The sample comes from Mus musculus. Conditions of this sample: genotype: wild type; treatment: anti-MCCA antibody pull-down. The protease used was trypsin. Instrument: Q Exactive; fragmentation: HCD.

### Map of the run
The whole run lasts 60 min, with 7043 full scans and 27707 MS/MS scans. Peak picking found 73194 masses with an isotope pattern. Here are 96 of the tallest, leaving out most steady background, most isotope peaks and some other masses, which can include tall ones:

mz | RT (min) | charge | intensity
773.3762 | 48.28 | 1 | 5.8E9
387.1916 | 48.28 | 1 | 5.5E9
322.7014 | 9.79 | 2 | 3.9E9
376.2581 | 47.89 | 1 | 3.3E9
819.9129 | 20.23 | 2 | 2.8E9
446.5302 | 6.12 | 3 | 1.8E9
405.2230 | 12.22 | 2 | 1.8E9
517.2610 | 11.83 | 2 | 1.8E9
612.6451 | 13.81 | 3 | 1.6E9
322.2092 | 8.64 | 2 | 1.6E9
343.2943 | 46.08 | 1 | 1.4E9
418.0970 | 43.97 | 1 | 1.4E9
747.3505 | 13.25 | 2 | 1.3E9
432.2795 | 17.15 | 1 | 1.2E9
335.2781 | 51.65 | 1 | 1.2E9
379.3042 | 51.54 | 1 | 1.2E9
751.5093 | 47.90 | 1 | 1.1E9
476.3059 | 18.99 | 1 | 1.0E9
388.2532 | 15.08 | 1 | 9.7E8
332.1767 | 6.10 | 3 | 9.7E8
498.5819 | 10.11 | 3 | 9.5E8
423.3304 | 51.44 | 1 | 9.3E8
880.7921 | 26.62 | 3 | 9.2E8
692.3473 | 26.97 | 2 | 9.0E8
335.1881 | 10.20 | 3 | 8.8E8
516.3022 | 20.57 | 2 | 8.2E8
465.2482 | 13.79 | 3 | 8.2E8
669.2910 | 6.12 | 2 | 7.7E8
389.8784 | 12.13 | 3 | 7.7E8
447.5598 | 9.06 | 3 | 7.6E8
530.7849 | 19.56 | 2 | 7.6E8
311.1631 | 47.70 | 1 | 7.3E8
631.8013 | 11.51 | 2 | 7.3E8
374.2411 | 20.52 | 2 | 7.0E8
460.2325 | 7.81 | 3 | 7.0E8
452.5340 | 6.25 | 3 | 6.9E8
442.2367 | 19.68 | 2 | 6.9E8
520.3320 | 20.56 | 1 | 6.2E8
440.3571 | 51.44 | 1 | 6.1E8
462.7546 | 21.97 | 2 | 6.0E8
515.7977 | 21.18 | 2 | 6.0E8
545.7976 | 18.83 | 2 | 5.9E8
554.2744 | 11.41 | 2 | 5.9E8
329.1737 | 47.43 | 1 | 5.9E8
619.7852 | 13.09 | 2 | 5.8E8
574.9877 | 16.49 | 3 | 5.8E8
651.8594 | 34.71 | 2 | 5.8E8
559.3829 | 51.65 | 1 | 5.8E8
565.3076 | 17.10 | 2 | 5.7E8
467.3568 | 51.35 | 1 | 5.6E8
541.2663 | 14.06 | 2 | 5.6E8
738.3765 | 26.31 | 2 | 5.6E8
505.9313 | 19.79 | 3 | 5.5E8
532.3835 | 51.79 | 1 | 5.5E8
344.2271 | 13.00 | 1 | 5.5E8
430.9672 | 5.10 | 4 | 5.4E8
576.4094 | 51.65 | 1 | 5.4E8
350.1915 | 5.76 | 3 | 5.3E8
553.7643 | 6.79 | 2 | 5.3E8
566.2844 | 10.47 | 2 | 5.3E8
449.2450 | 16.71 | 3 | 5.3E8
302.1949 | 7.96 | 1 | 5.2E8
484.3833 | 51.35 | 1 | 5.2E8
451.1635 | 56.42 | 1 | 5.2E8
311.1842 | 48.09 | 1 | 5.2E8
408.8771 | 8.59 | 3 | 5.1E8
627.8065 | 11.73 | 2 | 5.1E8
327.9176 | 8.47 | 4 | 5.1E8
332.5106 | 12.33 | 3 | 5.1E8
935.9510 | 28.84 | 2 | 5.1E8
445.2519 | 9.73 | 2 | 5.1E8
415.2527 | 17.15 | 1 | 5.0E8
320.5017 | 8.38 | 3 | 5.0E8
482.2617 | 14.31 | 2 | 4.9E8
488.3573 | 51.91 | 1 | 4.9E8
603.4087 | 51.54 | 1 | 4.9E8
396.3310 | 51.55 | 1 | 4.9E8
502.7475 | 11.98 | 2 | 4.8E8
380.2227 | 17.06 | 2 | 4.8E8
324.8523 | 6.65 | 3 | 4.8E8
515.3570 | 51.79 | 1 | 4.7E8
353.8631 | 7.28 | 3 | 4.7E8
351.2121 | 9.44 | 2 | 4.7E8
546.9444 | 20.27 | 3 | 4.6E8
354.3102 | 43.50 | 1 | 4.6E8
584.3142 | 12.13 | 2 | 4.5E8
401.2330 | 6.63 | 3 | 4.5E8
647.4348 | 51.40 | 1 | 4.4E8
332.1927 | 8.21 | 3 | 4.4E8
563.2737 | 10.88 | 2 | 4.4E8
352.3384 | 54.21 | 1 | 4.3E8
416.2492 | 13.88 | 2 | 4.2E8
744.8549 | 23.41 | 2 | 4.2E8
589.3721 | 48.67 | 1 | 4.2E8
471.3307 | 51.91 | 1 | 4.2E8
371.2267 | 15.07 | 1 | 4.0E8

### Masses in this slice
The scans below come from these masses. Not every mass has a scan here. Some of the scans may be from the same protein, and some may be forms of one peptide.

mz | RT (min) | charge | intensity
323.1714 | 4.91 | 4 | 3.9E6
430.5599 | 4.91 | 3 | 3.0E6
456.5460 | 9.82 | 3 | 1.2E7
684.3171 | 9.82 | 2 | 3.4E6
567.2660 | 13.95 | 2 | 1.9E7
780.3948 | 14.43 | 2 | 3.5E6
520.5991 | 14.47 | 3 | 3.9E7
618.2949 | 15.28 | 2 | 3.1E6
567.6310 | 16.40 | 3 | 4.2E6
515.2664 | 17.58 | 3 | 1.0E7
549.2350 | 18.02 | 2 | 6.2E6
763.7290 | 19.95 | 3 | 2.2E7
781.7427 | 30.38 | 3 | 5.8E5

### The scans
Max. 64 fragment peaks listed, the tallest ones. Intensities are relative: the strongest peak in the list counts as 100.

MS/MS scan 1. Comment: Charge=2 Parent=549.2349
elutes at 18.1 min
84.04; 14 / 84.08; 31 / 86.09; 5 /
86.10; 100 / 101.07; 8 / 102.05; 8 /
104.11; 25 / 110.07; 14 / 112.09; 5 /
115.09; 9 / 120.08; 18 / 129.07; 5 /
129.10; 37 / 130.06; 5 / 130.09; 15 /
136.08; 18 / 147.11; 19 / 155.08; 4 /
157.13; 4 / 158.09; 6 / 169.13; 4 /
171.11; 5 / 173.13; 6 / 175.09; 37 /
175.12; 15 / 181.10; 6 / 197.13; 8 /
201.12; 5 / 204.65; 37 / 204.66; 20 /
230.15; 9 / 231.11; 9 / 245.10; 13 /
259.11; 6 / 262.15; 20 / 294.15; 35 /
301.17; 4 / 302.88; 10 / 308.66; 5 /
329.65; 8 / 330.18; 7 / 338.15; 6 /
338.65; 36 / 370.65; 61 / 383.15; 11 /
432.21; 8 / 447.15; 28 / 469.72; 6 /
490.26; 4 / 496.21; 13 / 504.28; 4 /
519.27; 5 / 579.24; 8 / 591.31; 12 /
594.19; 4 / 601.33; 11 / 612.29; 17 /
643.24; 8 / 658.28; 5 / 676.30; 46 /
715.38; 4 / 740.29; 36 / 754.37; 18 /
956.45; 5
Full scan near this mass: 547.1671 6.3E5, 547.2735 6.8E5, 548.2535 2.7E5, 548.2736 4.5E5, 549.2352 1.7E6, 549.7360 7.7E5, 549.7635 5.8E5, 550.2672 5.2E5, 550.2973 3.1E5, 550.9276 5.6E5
Annotation:
84.04  a1
84.08  immonium K-NH3
101.07  immonium Q
120.08  immonium F
129.10  y1-H2O
130.09  y1-NH3
147.11  y1
230.15  y2-CH4SO
231.11  a2
259.11  b2
294.15  y2
330.18  a3
338.65  y6-CH4SO^2+
370.65  y6^2+
432.21  y4-CH4SO
447.15  int(PM[Oxidation]SD)
496.21  y4
579.24  y5-CH4SO
594.19  int(PM[Oxidation]SDM[Oxidation])
643.24  y5
676.30  y6-CH4SO
740.29  y6
Best candidate: [Gln->pyro-Glu]-QFVPM[Oxidation]SDM[Oxidation]K
Chance of being right: 99%
Alternative assignments: none found
Protein: Titin (Ttn, A2ASS6)

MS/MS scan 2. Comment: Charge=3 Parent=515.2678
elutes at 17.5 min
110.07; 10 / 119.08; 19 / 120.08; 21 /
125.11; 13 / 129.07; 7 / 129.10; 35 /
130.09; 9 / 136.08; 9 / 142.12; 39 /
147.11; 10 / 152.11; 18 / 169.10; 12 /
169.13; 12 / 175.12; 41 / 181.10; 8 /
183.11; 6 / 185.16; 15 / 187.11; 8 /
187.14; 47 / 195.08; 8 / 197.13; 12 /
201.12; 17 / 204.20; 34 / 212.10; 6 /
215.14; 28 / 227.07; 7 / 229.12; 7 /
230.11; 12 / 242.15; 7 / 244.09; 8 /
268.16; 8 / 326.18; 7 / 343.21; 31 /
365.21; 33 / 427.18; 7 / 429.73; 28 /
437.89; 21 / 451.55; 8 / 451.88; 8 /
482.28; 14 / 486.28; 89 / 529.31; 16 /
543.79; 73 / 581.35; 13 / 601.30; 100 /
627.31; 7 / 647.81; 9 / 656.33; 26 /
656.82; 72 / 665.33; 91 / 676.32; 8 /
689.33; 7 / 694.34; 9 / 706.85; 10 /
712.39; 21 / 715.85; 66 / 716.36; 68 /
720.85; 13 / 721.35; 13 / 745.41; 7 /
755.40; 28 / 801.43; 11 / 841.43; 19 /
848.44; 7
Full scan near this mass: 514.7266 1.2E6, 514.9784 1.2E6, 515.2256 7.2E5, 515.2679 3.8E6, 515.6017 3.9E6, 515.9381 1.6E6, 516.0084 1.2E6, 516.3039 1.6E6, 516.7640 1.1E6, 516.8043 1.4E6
Annotation:
169.10  int(PA)
175.12  y1
187.14  a2
197.13  b2-H2O
201.12  int(DL-CO)
212.10  int(TQ-H2O)
215.14  b2
229.12  int(DL)
230.11  int(TQ)
244.09  int(QD)
326.18  y3-NH3
343.21  y3
365.21  y6^2+
429.73  y7^2+
482.28  y4-NH3
486.28  y8^2+
543.79  y9^2+
581.35  y5-NH3
601.30  b10^2+
656.33  y11-H2O^2+
656.82  y11-NH3^2+
665.33  y11^2+
706.85  y12-H2O^2+
712.39  y6-NH3
715.85  y12^2+
716.36  y12^2+ isotope
841.43  y7-NH3
Best candidate: LTQDDLEMVRPAR
Chance of being right: 99%
Alternative assignments: none found
Protein: Titin (Ttn, A2ASS6)

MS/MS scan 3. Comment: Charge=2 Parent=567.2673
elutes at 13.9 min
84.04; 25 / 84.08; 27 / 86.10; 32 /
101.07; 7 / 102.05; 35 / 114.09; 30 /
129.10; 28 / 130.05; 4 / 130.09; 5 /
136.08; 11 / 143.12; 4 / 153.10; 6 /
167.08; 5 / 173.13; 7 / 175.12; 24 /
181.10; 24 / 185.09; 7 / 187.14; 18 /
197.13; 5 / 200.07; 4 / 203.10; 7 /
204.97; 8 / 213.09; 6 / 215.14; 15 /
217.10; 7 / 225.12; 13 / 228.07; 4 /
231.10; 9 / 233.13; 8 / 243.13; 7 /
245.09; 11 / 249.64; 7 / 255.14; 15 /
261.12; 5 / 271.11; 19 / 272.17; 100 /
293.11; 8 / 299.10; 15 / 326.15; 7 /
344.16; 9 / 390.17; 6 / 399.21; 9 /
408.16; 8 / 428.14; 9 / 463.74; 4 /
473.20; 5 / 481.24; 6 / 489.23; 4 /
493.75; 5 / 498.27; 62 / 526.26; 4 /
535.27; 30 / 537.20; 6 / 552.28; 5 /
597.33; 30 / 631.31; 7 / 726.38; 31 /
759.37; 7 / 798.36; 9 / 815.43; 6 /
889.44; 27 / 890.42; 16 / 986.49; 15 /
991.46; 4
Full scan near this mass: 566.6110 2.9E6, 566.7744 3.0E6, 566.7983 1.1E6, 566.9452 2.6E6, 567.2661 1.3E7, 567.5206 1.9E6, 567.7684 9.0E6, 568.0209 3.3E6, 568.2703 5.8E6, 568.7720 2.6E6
Annotation:
84.04  immonium E-H2O
102.05  immonium E
136.08  immonium Y
175.12  y1
181.10  b2-CH4SO
197.13  int(VP)
217.10  a2
233.13  int(PY-CO)
245.09  b2
249.64  y4^2+
255.14  y2-NH3
261.12  int(PY)
272.17  y2
293.11  int(YE)
344.16  b3-CH4SO
408.16  b3
473.20  b4-CH4SO
481.24  y4-NH3
489.23  int(PYEV)
493.75  y8^2+
498.27  y4
535.27  precursor-CH4SO^2+
537.20  b4
597.33  y5
726.38  y6
798.36  b7-CH4SO
889.44  y7
986.49  y8
Best candidate: M[Oxidation]PYEVPEPR
Chance of being right: 99%
Alternative assignments: none found
Protein: Titin (Ttn, A2ASS6)

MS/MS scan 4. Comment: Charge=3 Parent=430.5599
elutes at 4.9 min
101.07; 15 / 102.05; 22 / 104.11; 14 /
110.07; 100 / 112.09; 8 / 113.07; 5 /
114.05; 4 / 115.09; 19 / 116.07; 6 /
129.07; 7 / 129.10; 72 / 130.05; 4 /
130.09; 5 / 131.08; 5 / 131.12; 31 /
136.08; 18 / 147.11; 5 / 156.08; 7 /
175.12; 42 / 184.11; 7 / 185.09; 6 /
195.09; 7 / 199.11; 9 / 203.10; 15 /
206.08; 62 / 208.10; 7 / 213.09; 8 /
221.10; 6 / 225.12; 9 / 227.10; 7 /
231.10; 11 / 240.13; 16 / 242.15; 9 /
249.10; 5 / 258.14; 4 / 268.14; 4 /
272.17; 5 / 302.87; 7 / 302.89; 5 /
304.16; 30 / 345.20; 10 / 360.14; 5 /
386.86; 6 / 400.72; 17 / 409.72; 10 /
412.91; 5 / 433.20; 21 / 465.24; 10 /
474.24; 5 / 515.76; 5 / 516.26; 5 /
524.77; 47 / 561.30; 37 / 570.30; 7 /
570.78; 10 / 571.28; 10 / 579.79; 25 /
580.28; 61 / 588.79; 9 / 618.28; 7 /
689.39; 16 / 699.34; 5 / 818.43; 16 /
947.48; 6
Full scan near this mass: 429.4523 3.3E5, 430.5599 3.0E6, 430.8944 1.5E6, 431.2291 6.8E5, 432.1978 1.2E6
Annotation:
101.07  immonium Q
102.05  immonium E
112.09  immonium R-NH3
175.12  y1
225.12  b2-NH3
242.15  b2
304.16  y2
345.20  y5^2+
360.14  int(TEE)
400.72  y6-H2O^2+
409.72  y6^2+
433.20  y3
465.24  y7-H2O^2+
474.24  y7^2+
515.76  y8-H2O^2+
516.26  y8-H2O^2+ isotope
524.77  y8^2+
561.30  y4
579.79  y9-H2O^2+
580.28  y9-NH3^2+
588.79  y9^2+
689.39  y5
818.43  y6
947.48  y7
Best candidate: LQTEEKKEER
Chance of being right: 99%
Alternative assignments: none found
Protein: Titin (Ttn, A2ASS6)

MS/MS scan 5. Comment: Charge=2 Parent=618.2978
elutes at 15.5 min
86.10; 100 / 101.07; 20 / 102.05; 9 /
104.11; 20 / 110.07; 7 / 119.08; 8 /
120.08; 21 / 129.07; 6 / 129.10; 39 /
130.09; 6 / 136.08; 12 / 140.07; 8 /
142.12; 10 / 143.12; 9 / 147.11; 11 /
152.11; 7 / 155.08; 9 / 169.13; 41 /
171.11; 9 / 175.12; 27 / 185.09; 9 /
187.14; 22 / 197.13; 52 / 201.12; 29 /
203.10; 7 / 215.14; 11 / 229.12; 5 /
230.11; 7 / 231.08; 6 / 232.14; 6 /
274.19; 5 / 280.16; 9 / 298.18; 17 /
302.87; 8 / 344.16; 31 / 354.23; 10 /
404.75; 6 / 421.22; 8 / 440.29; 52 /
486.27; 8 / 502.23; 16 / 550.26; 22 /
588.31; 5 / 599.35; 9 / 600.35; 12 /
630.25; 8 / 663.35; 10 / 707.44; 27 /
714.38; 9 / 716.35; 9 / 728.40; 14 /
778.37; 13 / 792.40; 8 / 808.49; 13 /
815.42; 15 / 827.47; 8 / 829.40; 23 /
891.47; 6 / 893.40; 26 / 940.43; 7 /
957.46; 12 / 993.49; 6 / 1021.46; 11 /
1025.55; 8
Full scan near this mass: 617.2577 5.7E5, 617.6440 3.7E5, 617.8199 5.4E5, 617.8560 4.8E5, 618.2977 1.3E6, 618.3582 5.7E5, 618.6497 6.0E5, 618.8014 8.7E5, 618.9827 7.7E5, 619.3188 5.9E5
Annotation:
86.10  immonium L/I
101.07  immonium Q
102.05  immonium E
175.12  y1
187.14  a2
197.13  b2-H2O
215.14  b2
274.19  y2
421.22  y3
486.27  y4-CH4SO
502.23  y8-H2O^2+
550.26  y4
599.35  y5-CH4SO
663.35  y5
714.38  y6-CH4SO
778.37  y6
829.40  y7-CH4SO
893.40  y7
957.46  y8-CH4SO
1021.46  y8
Best candidate: LTQDDLEM[Oxidation]VR
Chance of being right: 99%
Alternative assignments: none found
Protein: Titin (Ttn, A2ASS6)

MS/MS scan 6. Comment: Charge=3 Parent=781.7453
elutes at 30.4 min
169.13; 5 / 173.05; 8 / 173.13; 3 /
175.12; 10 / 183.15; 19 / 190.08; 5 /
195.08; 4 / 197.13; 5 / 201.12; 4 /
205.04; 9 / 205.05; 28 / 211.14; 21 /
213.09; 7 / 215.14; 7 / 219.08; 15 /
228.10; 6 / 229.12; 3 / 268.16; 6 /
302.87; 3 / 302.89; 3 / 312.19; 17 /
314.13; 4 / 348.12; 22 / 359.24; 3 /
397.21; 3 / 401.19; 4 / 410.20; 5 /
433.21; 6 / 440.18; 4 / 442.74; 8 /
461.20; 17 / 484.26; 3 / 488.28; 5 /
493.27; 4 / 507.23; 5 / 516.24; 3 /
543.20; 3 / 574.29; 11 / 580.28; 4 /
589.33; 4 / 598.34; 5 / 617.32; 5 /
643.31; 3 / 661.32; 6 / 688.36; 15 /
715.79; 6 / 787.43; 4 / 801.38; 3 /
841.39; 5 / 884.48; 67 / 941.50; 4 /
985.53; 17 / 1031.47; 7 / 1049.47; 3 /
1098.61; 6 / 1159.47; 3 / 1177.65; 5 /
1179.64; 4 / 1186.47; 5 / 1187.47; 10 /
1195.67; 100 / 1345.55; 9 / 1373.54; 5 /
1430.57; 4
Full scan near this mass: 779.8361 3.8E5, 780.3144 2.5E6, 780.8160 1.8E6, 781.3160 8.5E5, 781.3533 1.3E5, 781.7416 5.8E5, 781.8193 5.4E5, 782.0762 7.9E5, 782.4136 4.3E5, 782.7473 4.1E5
Annotation:
169.13  int(VP-CO)
173.13  int(LS-CO)
175.12  y1
183.15  int(PL-CO)
197.13  int(VP)
201.12  int(LS)
211.14  int(PL)
215.14  int(LT)
219.08  b2
268.16  int(PVA)
312.19  int(PLT)
348.12  b3
359.24  y3
397.21  b4-CH4SO
433.21  a4
442.74  y8^2+
461.20  b4
484.26  y9-H2O^2+
488.28  y4
493.27  y9^2+
574.29  b5
589.33  y11-H2O^2+
598.34  y11^2+
617.32  y5
643.31  b6-H2O
661.32  b6
688.36  y6
787.43  y7
801.38  b8-H2O
884.48  y8
985.53  y9
1031.47  b10-H2O
1049.47  b10
1098.61  y10
1177.65  y11-H2O
1195.67  y11
Best candidate: M[Oxidation]AEILSGTETVPLTPVAQ[Deamidated]EALR
Chance of being right: 99%
Alternative assignments: none found
Protein: Titin (Ttn, A2ASS6)

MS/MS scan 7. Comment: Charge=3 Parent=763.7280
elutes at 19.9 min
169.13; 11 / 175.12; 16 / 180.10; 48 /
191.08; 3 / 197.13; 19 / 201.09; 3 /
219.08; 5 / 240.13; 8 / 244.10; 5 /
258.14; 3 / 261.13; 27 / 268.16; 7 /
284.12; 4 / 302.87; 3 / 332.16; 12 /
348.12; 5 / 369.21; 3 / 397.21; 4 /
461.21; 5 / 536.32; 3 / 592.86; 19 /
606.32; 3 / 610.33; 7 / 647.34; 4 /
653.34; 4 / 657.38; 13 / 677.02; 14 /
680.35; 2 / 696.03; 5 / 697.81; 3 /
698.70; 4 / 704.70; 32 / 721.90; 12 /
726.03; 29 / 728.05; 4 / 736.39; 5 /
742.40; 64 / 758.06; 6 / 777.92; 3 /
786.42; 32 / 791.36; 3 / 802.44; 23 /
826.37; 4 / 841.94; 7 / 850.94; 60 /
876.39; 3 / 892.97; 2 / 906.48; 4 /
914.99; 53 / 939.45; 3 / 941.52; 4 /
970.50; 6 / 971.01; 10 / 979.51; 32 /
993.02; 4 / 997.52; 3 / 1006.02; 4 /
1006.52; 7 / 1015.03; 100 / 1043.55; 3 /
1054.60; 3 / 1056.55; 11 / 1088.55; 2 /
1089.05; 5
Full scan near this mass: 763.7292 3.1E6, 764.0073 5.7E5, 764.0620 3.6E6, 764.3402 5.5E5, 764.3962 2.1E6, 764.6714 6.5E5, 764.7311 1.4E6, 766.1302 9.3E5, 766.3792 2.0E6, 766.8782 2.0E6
Annotation:
175.12  y1
191.08  int(M[Oxidation]A-CO)
197.13  b2-CH4SO
201.09  int(AE)
219.08  int(M[Oxidation]A)
240.13  int(EK-H2O)
258.14  int(EK)
261.13  b2
268.16  b3-CH4SO
332.16  b3
348.12  int(M[Oxidation]AE)
397.21  b4-CH4SO
461.21  b4
536.32  y9^2+
592.86  y10^2+
606.32  y5
653.34  y16^3+
657.38  y11^2+
677.02  y17^3+
721.90  y12^2+
726.03  y18^3+
742.40  precursor-CH4SO^3+
786.42  y13^2+
802.44  y7
841.94  y14-H2O^2+
850.94  y14^2+
906.48  y15-NH3^2+
914.99  y15^2+
941.52  y8-NH3
970.50  y16-H2O^2+
971.01  y16-NH3^2+
979.51  y16^2+
1006.02  y17-H2O^2+
1006.52  y17-NH3^2+
1015.03  y17^2+
1054.60  y9-NH3
1056.55  y18-CH4SO^2+
1088.55  y18^2+
1089.05  y18^2+ isotope
Best candidate: IM[Oxidation]AEKEEEELLRPVTTTQR
Chance of being right: 99%
Alternative assignments: none found
Protein: Titin (Ttn, A2ASS6)

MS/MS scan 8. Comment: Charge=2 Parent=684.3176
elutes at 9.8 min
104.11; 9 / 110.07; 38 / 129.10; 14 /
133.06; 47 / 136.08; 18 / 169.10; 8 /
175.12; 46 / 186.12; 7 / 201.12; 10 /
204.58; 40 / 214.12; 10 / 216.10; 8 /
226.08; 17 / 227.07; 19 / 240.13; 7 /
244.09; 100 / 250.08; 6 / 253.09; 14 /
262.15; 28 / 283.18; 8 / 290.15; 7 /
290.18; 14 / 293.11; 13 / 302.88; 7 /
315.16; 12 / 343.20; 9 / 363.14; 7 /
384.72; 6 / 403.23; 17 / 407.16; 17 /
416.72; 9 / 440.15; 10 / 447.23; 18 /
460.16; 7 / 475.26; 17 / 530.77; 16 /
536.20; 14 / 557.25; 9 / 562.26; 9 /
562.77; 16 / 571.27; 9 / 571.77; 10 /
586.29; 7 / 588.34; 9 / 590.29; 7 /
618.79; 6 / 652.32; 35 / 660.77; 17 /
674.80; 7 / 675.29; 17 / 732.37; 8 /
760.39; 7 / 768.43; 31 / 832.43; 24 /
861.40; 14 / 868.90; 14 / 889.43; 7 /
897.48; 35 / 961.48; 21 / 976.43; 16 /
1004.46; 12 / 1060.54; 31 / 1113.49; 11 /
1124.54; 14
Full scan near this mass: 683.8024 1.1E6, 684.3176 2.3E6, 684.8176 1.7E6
Annotation:
136.08  immonium Y
175.12  y1
216.10  a2
226.08  b2-H2O
227.07  b2-NH3
244.09  b2
283.18  int(PGK)
290.15  y2
343.20  y6^2+
384.72  y7-CH4SO^2+
403.23  y3
407.16  b3
416.72  y7^2+
440.15  int(YEM[Oxidation])
530.77  y9-CH4SO^2+
536.20  b4
562.77  y9^2+
588.34  y5
652.32  precursor-CH4SO^2+
768.43  y7-CH4SO
832.43  y7
897.48  y8-CH4SO
961.48  y8
1060.54  y9-CH4SO
1124.54  y9
Best candidate: DQYEM[Oxidation]PGKLDR
Chance of being right: 99%
Alternative assignments: none found
Protein: Titin (Ttn, A2ASS6)

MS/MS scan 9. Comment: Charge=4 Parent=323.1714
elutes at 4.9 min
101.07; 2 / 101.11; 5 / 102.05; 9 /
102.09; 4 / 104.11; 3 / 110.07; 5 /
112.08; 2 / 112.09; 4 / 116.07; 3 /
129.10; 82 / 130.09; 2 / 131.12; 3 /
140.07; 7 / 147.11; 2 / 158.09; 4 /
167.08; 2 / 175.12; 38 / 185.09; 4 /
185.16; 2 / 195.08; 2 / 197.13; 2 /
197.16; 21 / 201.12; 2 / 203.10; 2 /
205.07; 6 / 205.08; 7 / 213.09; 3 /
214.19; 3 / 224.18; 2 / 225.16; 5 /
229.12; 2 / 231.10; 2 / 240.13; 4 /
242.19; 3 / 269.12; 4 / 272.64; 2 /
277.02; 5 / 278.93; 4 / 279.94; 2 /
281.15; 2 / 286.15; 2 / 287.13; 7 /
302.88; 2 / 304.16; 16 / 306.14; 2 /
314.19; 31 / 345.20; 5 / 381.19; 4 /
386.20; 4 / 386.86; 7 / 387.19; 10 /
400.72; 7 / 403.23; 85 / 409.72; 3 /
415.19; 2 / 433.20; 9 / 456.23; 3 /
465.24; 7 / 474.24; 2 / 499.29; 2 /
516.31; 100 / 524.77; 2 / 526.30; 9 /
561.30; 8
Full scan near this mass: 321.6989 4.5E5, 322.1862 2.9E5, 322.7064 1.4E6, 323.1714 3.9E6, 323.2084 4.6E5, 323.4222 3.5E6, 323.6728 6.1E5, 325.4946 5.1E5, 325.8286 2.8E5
Same neutral mass as scan 4, in a different charge state and at about the same time. The peaks in common include that scan's y1, y2, y3, y4, y5^2+, y6^2+, y7^2+ and y8^2+.
Annotation:
101.07  immonium Q
101.11  immonium K
102.05  immonium E
112.09  immonium R-NH3
158.09  y1-NH3
175.12  y1
272.64  y4-NH3^2+
281.15  y4^2+
286.15  y2-H2O
287.13  y2-NH3
304.16  y2
345.20  y5^2+
400.72  y6-H2O^2+
409.72  y6^2+
415.19  y3-H2O
433.20  y3
465.24  y7-H2O^2+
474.24  y7^2+
524.77  y8^2+
561.30  y4
Best candidate: LQTEEKKEER
Chance of being right: 99%
Alternative assignments: none found
Protein: Titin (Ttn, A2ASS6)

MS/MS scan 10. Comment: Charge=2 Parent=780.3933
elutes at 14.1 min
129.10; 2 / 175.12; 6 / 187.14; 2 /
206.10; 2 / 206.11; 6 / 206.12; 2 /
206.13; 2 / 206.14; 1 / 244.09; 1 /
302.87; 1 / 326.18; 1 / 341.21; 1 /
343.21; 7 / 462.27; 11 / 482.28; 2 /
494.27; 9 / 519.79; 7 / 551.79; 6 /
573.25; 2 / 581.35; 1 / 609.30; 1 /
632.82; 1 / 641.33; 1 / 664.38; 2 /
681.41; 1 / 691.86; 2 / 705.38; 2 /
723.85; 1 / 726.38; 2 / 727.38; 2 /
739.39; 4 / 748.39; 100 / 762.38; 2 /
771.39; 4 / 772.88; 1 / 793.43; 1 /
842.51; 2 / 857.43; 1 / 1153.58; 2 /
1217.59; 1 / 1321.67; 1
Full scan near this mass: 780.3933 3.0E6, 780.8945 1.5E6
Relative to scan 2, the neutral mass is about 15.99 Da heavier. Recurring here: scan 2's y1 and y3. Shifted by that mass, divided by the ion's charge: that scan's b10^2+ to 609.30, y8^2+ to 494.27, y9^2+ to 551.79, y12^2+ to 723.85.
Annotation:
175.12  y1
187.14  a2
326.18  y3-NH3
343.21  y3
462.27  y8-CH4SO^2+
482.28  y4-NH3
494.27  y8^2+
519.79  y9-CH4SO^2+
551.79  y9^2+
573.25  b5
581.35  y5-NH3
609.30  b10^2+
681.41  y6-CH4SO
691.86  y12-CH4SO^2+
723.85  y12^2+
748.39  precursor-CH4SO^2+
771.39  precursor-H2O^2+
857.43  y7-NH3
1153.58  b10-CH4SO
1217.59  b10
1321.67  b12-CH4SO
Best candidate: LTQDDLEM[Oxidation]VRPAR
Chance of being right: 90%
Alternative assignments: none found
Protein: Titin (Ttn, A2ASS6)

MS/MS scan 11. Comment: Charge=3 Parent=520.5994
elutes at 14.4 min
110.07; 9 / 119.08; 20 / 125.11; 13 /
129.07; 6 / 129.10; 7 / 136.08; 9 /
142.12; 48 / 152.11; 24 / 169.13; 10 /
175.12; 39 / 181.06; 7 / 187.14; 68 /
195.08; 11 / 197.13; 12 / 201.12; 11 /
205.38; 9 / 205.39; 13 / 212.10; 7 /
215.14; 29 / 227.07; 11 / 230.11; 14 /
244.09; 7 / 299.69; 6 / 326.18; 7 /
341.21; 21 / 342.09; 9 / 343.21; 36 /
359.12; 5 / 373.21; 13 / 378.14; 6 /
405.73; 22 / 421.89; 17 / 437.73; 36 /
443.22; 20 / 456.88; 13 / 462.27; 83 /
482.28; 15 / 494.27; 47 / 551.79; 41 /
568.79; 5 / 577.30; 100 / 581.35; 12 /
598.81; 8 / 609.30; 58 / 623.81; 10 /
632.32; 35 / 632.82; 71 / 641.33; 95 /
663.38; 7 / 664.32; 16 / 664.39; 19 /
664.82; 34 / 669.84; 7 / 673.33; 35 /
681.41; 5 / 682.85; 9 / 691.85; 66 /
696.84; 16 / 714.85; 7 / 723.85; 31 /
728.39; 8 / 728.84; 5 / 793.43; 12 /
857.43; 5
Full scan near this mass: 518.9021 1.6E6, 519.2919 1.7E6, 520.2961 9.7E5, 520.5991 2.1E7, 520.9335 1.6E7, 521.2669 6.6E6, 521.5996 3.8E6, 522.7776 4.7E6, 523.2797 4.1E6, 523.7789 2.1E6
Same neutral mass as scan 10, in a different charge state and at about the same time. The peaks in common include that scan's b10^2+, y1, y3, y8^2+, y9^2+ and y12^2+.
Annotation:
175.12  y1
187.14  a2
197.13  b2-H2O
215.14  b2
299.69  y5^2+
326.18  y3-NH3
341.21  y6-CH4SO^2+
343.21  y3
359.12  int(QDD)
373.21  y6^2+
405.73  y7-CH4SO^2+
437.73  y7^2+
462.27  y8-CH4SO^2+
482.28  y4-NH3
494.27  y8^2+
551.79  y9^2+
581.35  y5-NH3
609.30  b10^2+
641.33  y11-CH4SO^2+
664.32  y11-H2O^2+
664.82  y11-NH3^2+
673.33  y11^2+
681.41  y6-CH4SO
691.85  y12-CH4SO^2+
714.85  y12-H2O^2+
723.85  y12^2+
728.39  y6-NH3
857.43  y7-NH3
Best candidate: LTQDDLEM[Oxidation]VRPAR
Chance of being right: 99%
Alternative assignments: none found
Protein: Titin (Ttn, A2ASS6)

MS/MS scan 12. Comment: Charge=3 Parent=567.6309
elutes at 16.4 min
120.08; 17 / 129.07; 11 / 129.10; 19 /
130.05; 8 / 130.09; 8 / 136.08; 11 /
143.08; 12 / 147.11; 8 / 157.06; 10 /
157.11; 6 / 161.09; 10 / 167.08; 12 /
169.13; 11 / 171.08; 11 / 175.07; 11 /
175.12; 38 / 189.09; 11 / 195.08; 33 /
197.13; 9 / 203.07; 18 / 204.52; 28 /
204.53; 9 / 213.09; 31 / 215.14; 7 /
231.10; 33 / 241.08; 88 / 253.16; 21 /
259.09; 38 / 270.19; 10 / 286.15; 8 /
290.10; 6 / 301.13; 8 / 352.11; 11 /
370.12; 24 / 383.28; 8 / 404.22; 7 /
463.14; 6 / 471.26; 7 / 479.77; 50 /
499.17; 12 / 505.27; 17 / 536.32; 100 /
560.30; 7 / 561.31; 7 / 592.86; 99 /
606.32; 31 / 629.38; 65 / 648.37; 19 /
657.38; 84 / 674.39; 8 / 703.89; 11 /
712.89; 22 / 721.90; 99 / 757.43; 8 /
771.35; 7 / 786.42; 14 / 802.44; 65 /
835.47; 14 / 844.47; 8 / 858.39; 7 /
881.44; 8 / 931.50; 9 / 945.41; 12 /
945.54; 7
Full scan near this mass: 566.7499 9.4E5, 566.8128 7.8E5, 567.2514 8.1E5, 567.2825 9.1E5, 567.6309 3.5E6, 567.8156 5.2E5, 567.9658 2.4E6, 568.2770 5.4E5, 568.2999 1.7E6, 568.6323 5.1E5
Relative to scan 7, this peptide measures about 588.29 Da lighter. Shared peaks include scan 7's y1, y5, y7, y9^2+, y10^2+, y11^2+, y12^2+ and y13^2+.
Annotation:
157.11  y1-H2O
169.13  int(PV-CO)
175.12  y1
197.13  int(PV)
231.10  a2
241.08  b2-H2O
259.09  b2
270.19  int(LR)
286.15  y2-NH3
370.12  b3-H2O
383.28  int(LLR)
404.22  y3
471.26  y8-NH3^2+
479.77  y8^2+
499.17  b4-H2O
505.27  y4
536.32  y9^2+
592.86  y10^2+
606.32  y5
648.37  y11-H2O^2+
657.38  y11^2+
712.89  y12-H2O^2+
721.90  y12^2+
786.42  y13^2+
802.44  y7
881.44  b7-H2O
Best candidate: EEEELLRPVTTTQR
Chance of being right: 99%
Alternative assignments: none found
Protein: Titin (Ttn, A2ASS6)

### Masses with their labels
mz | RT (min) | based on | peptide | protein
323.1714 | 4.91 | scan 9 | LQTEEKKEER | Ttn
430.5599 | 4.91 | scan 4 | LQTEEKKEER | Ttn
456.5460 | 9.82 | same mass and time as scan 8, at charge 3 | DQYEM[Oxidation]PGKLDR | Ttn
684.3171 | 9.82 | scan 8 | DQYEM[Oxidation]PGKLDR | Ttn
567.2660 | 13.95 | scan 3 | M[Oxidation]PYEVPEPR | Ttn
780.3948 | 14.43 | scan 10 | LTQDDLEM[Oxidation]VRPAR | Ttn
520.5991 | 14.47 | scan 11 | LTQDDLEM[Oxidation]VRPAR | Ttn
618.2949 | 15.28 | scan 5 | LTQDDLEM[Oxidation]VR | Ttn
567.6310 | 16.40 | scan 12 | EEEELLRPVTTTQR | Ttn
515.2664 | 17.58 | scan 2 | LTQDDLEMVRPAR | Ttn
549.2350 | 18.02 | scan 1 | [Gln->pyro-Glu]-QFVPM[Oxidation]SDM[Oxidation]K | Ttn
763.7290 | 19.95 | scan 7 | IM[Oxidation]AEKEEEELLRPVTTTQR | Ttn
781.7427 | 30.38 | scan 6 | M[Oxidation]AEILSGTETVPLTPVAQ[Deamidated]EALR | Ttn

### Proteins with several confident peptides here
- Scans 1, 2, 3, 4, 5, 6, 7, 8, 9, 10, 11 and 12: 9 peptides of Titin (Ttn, A2ASS6). These scans cover residues 33703-33724, 33745-33754, 33758-33766, 33781-33789, 33796-33806, 33844-33856 and 33985-34003 of its 35213 residues.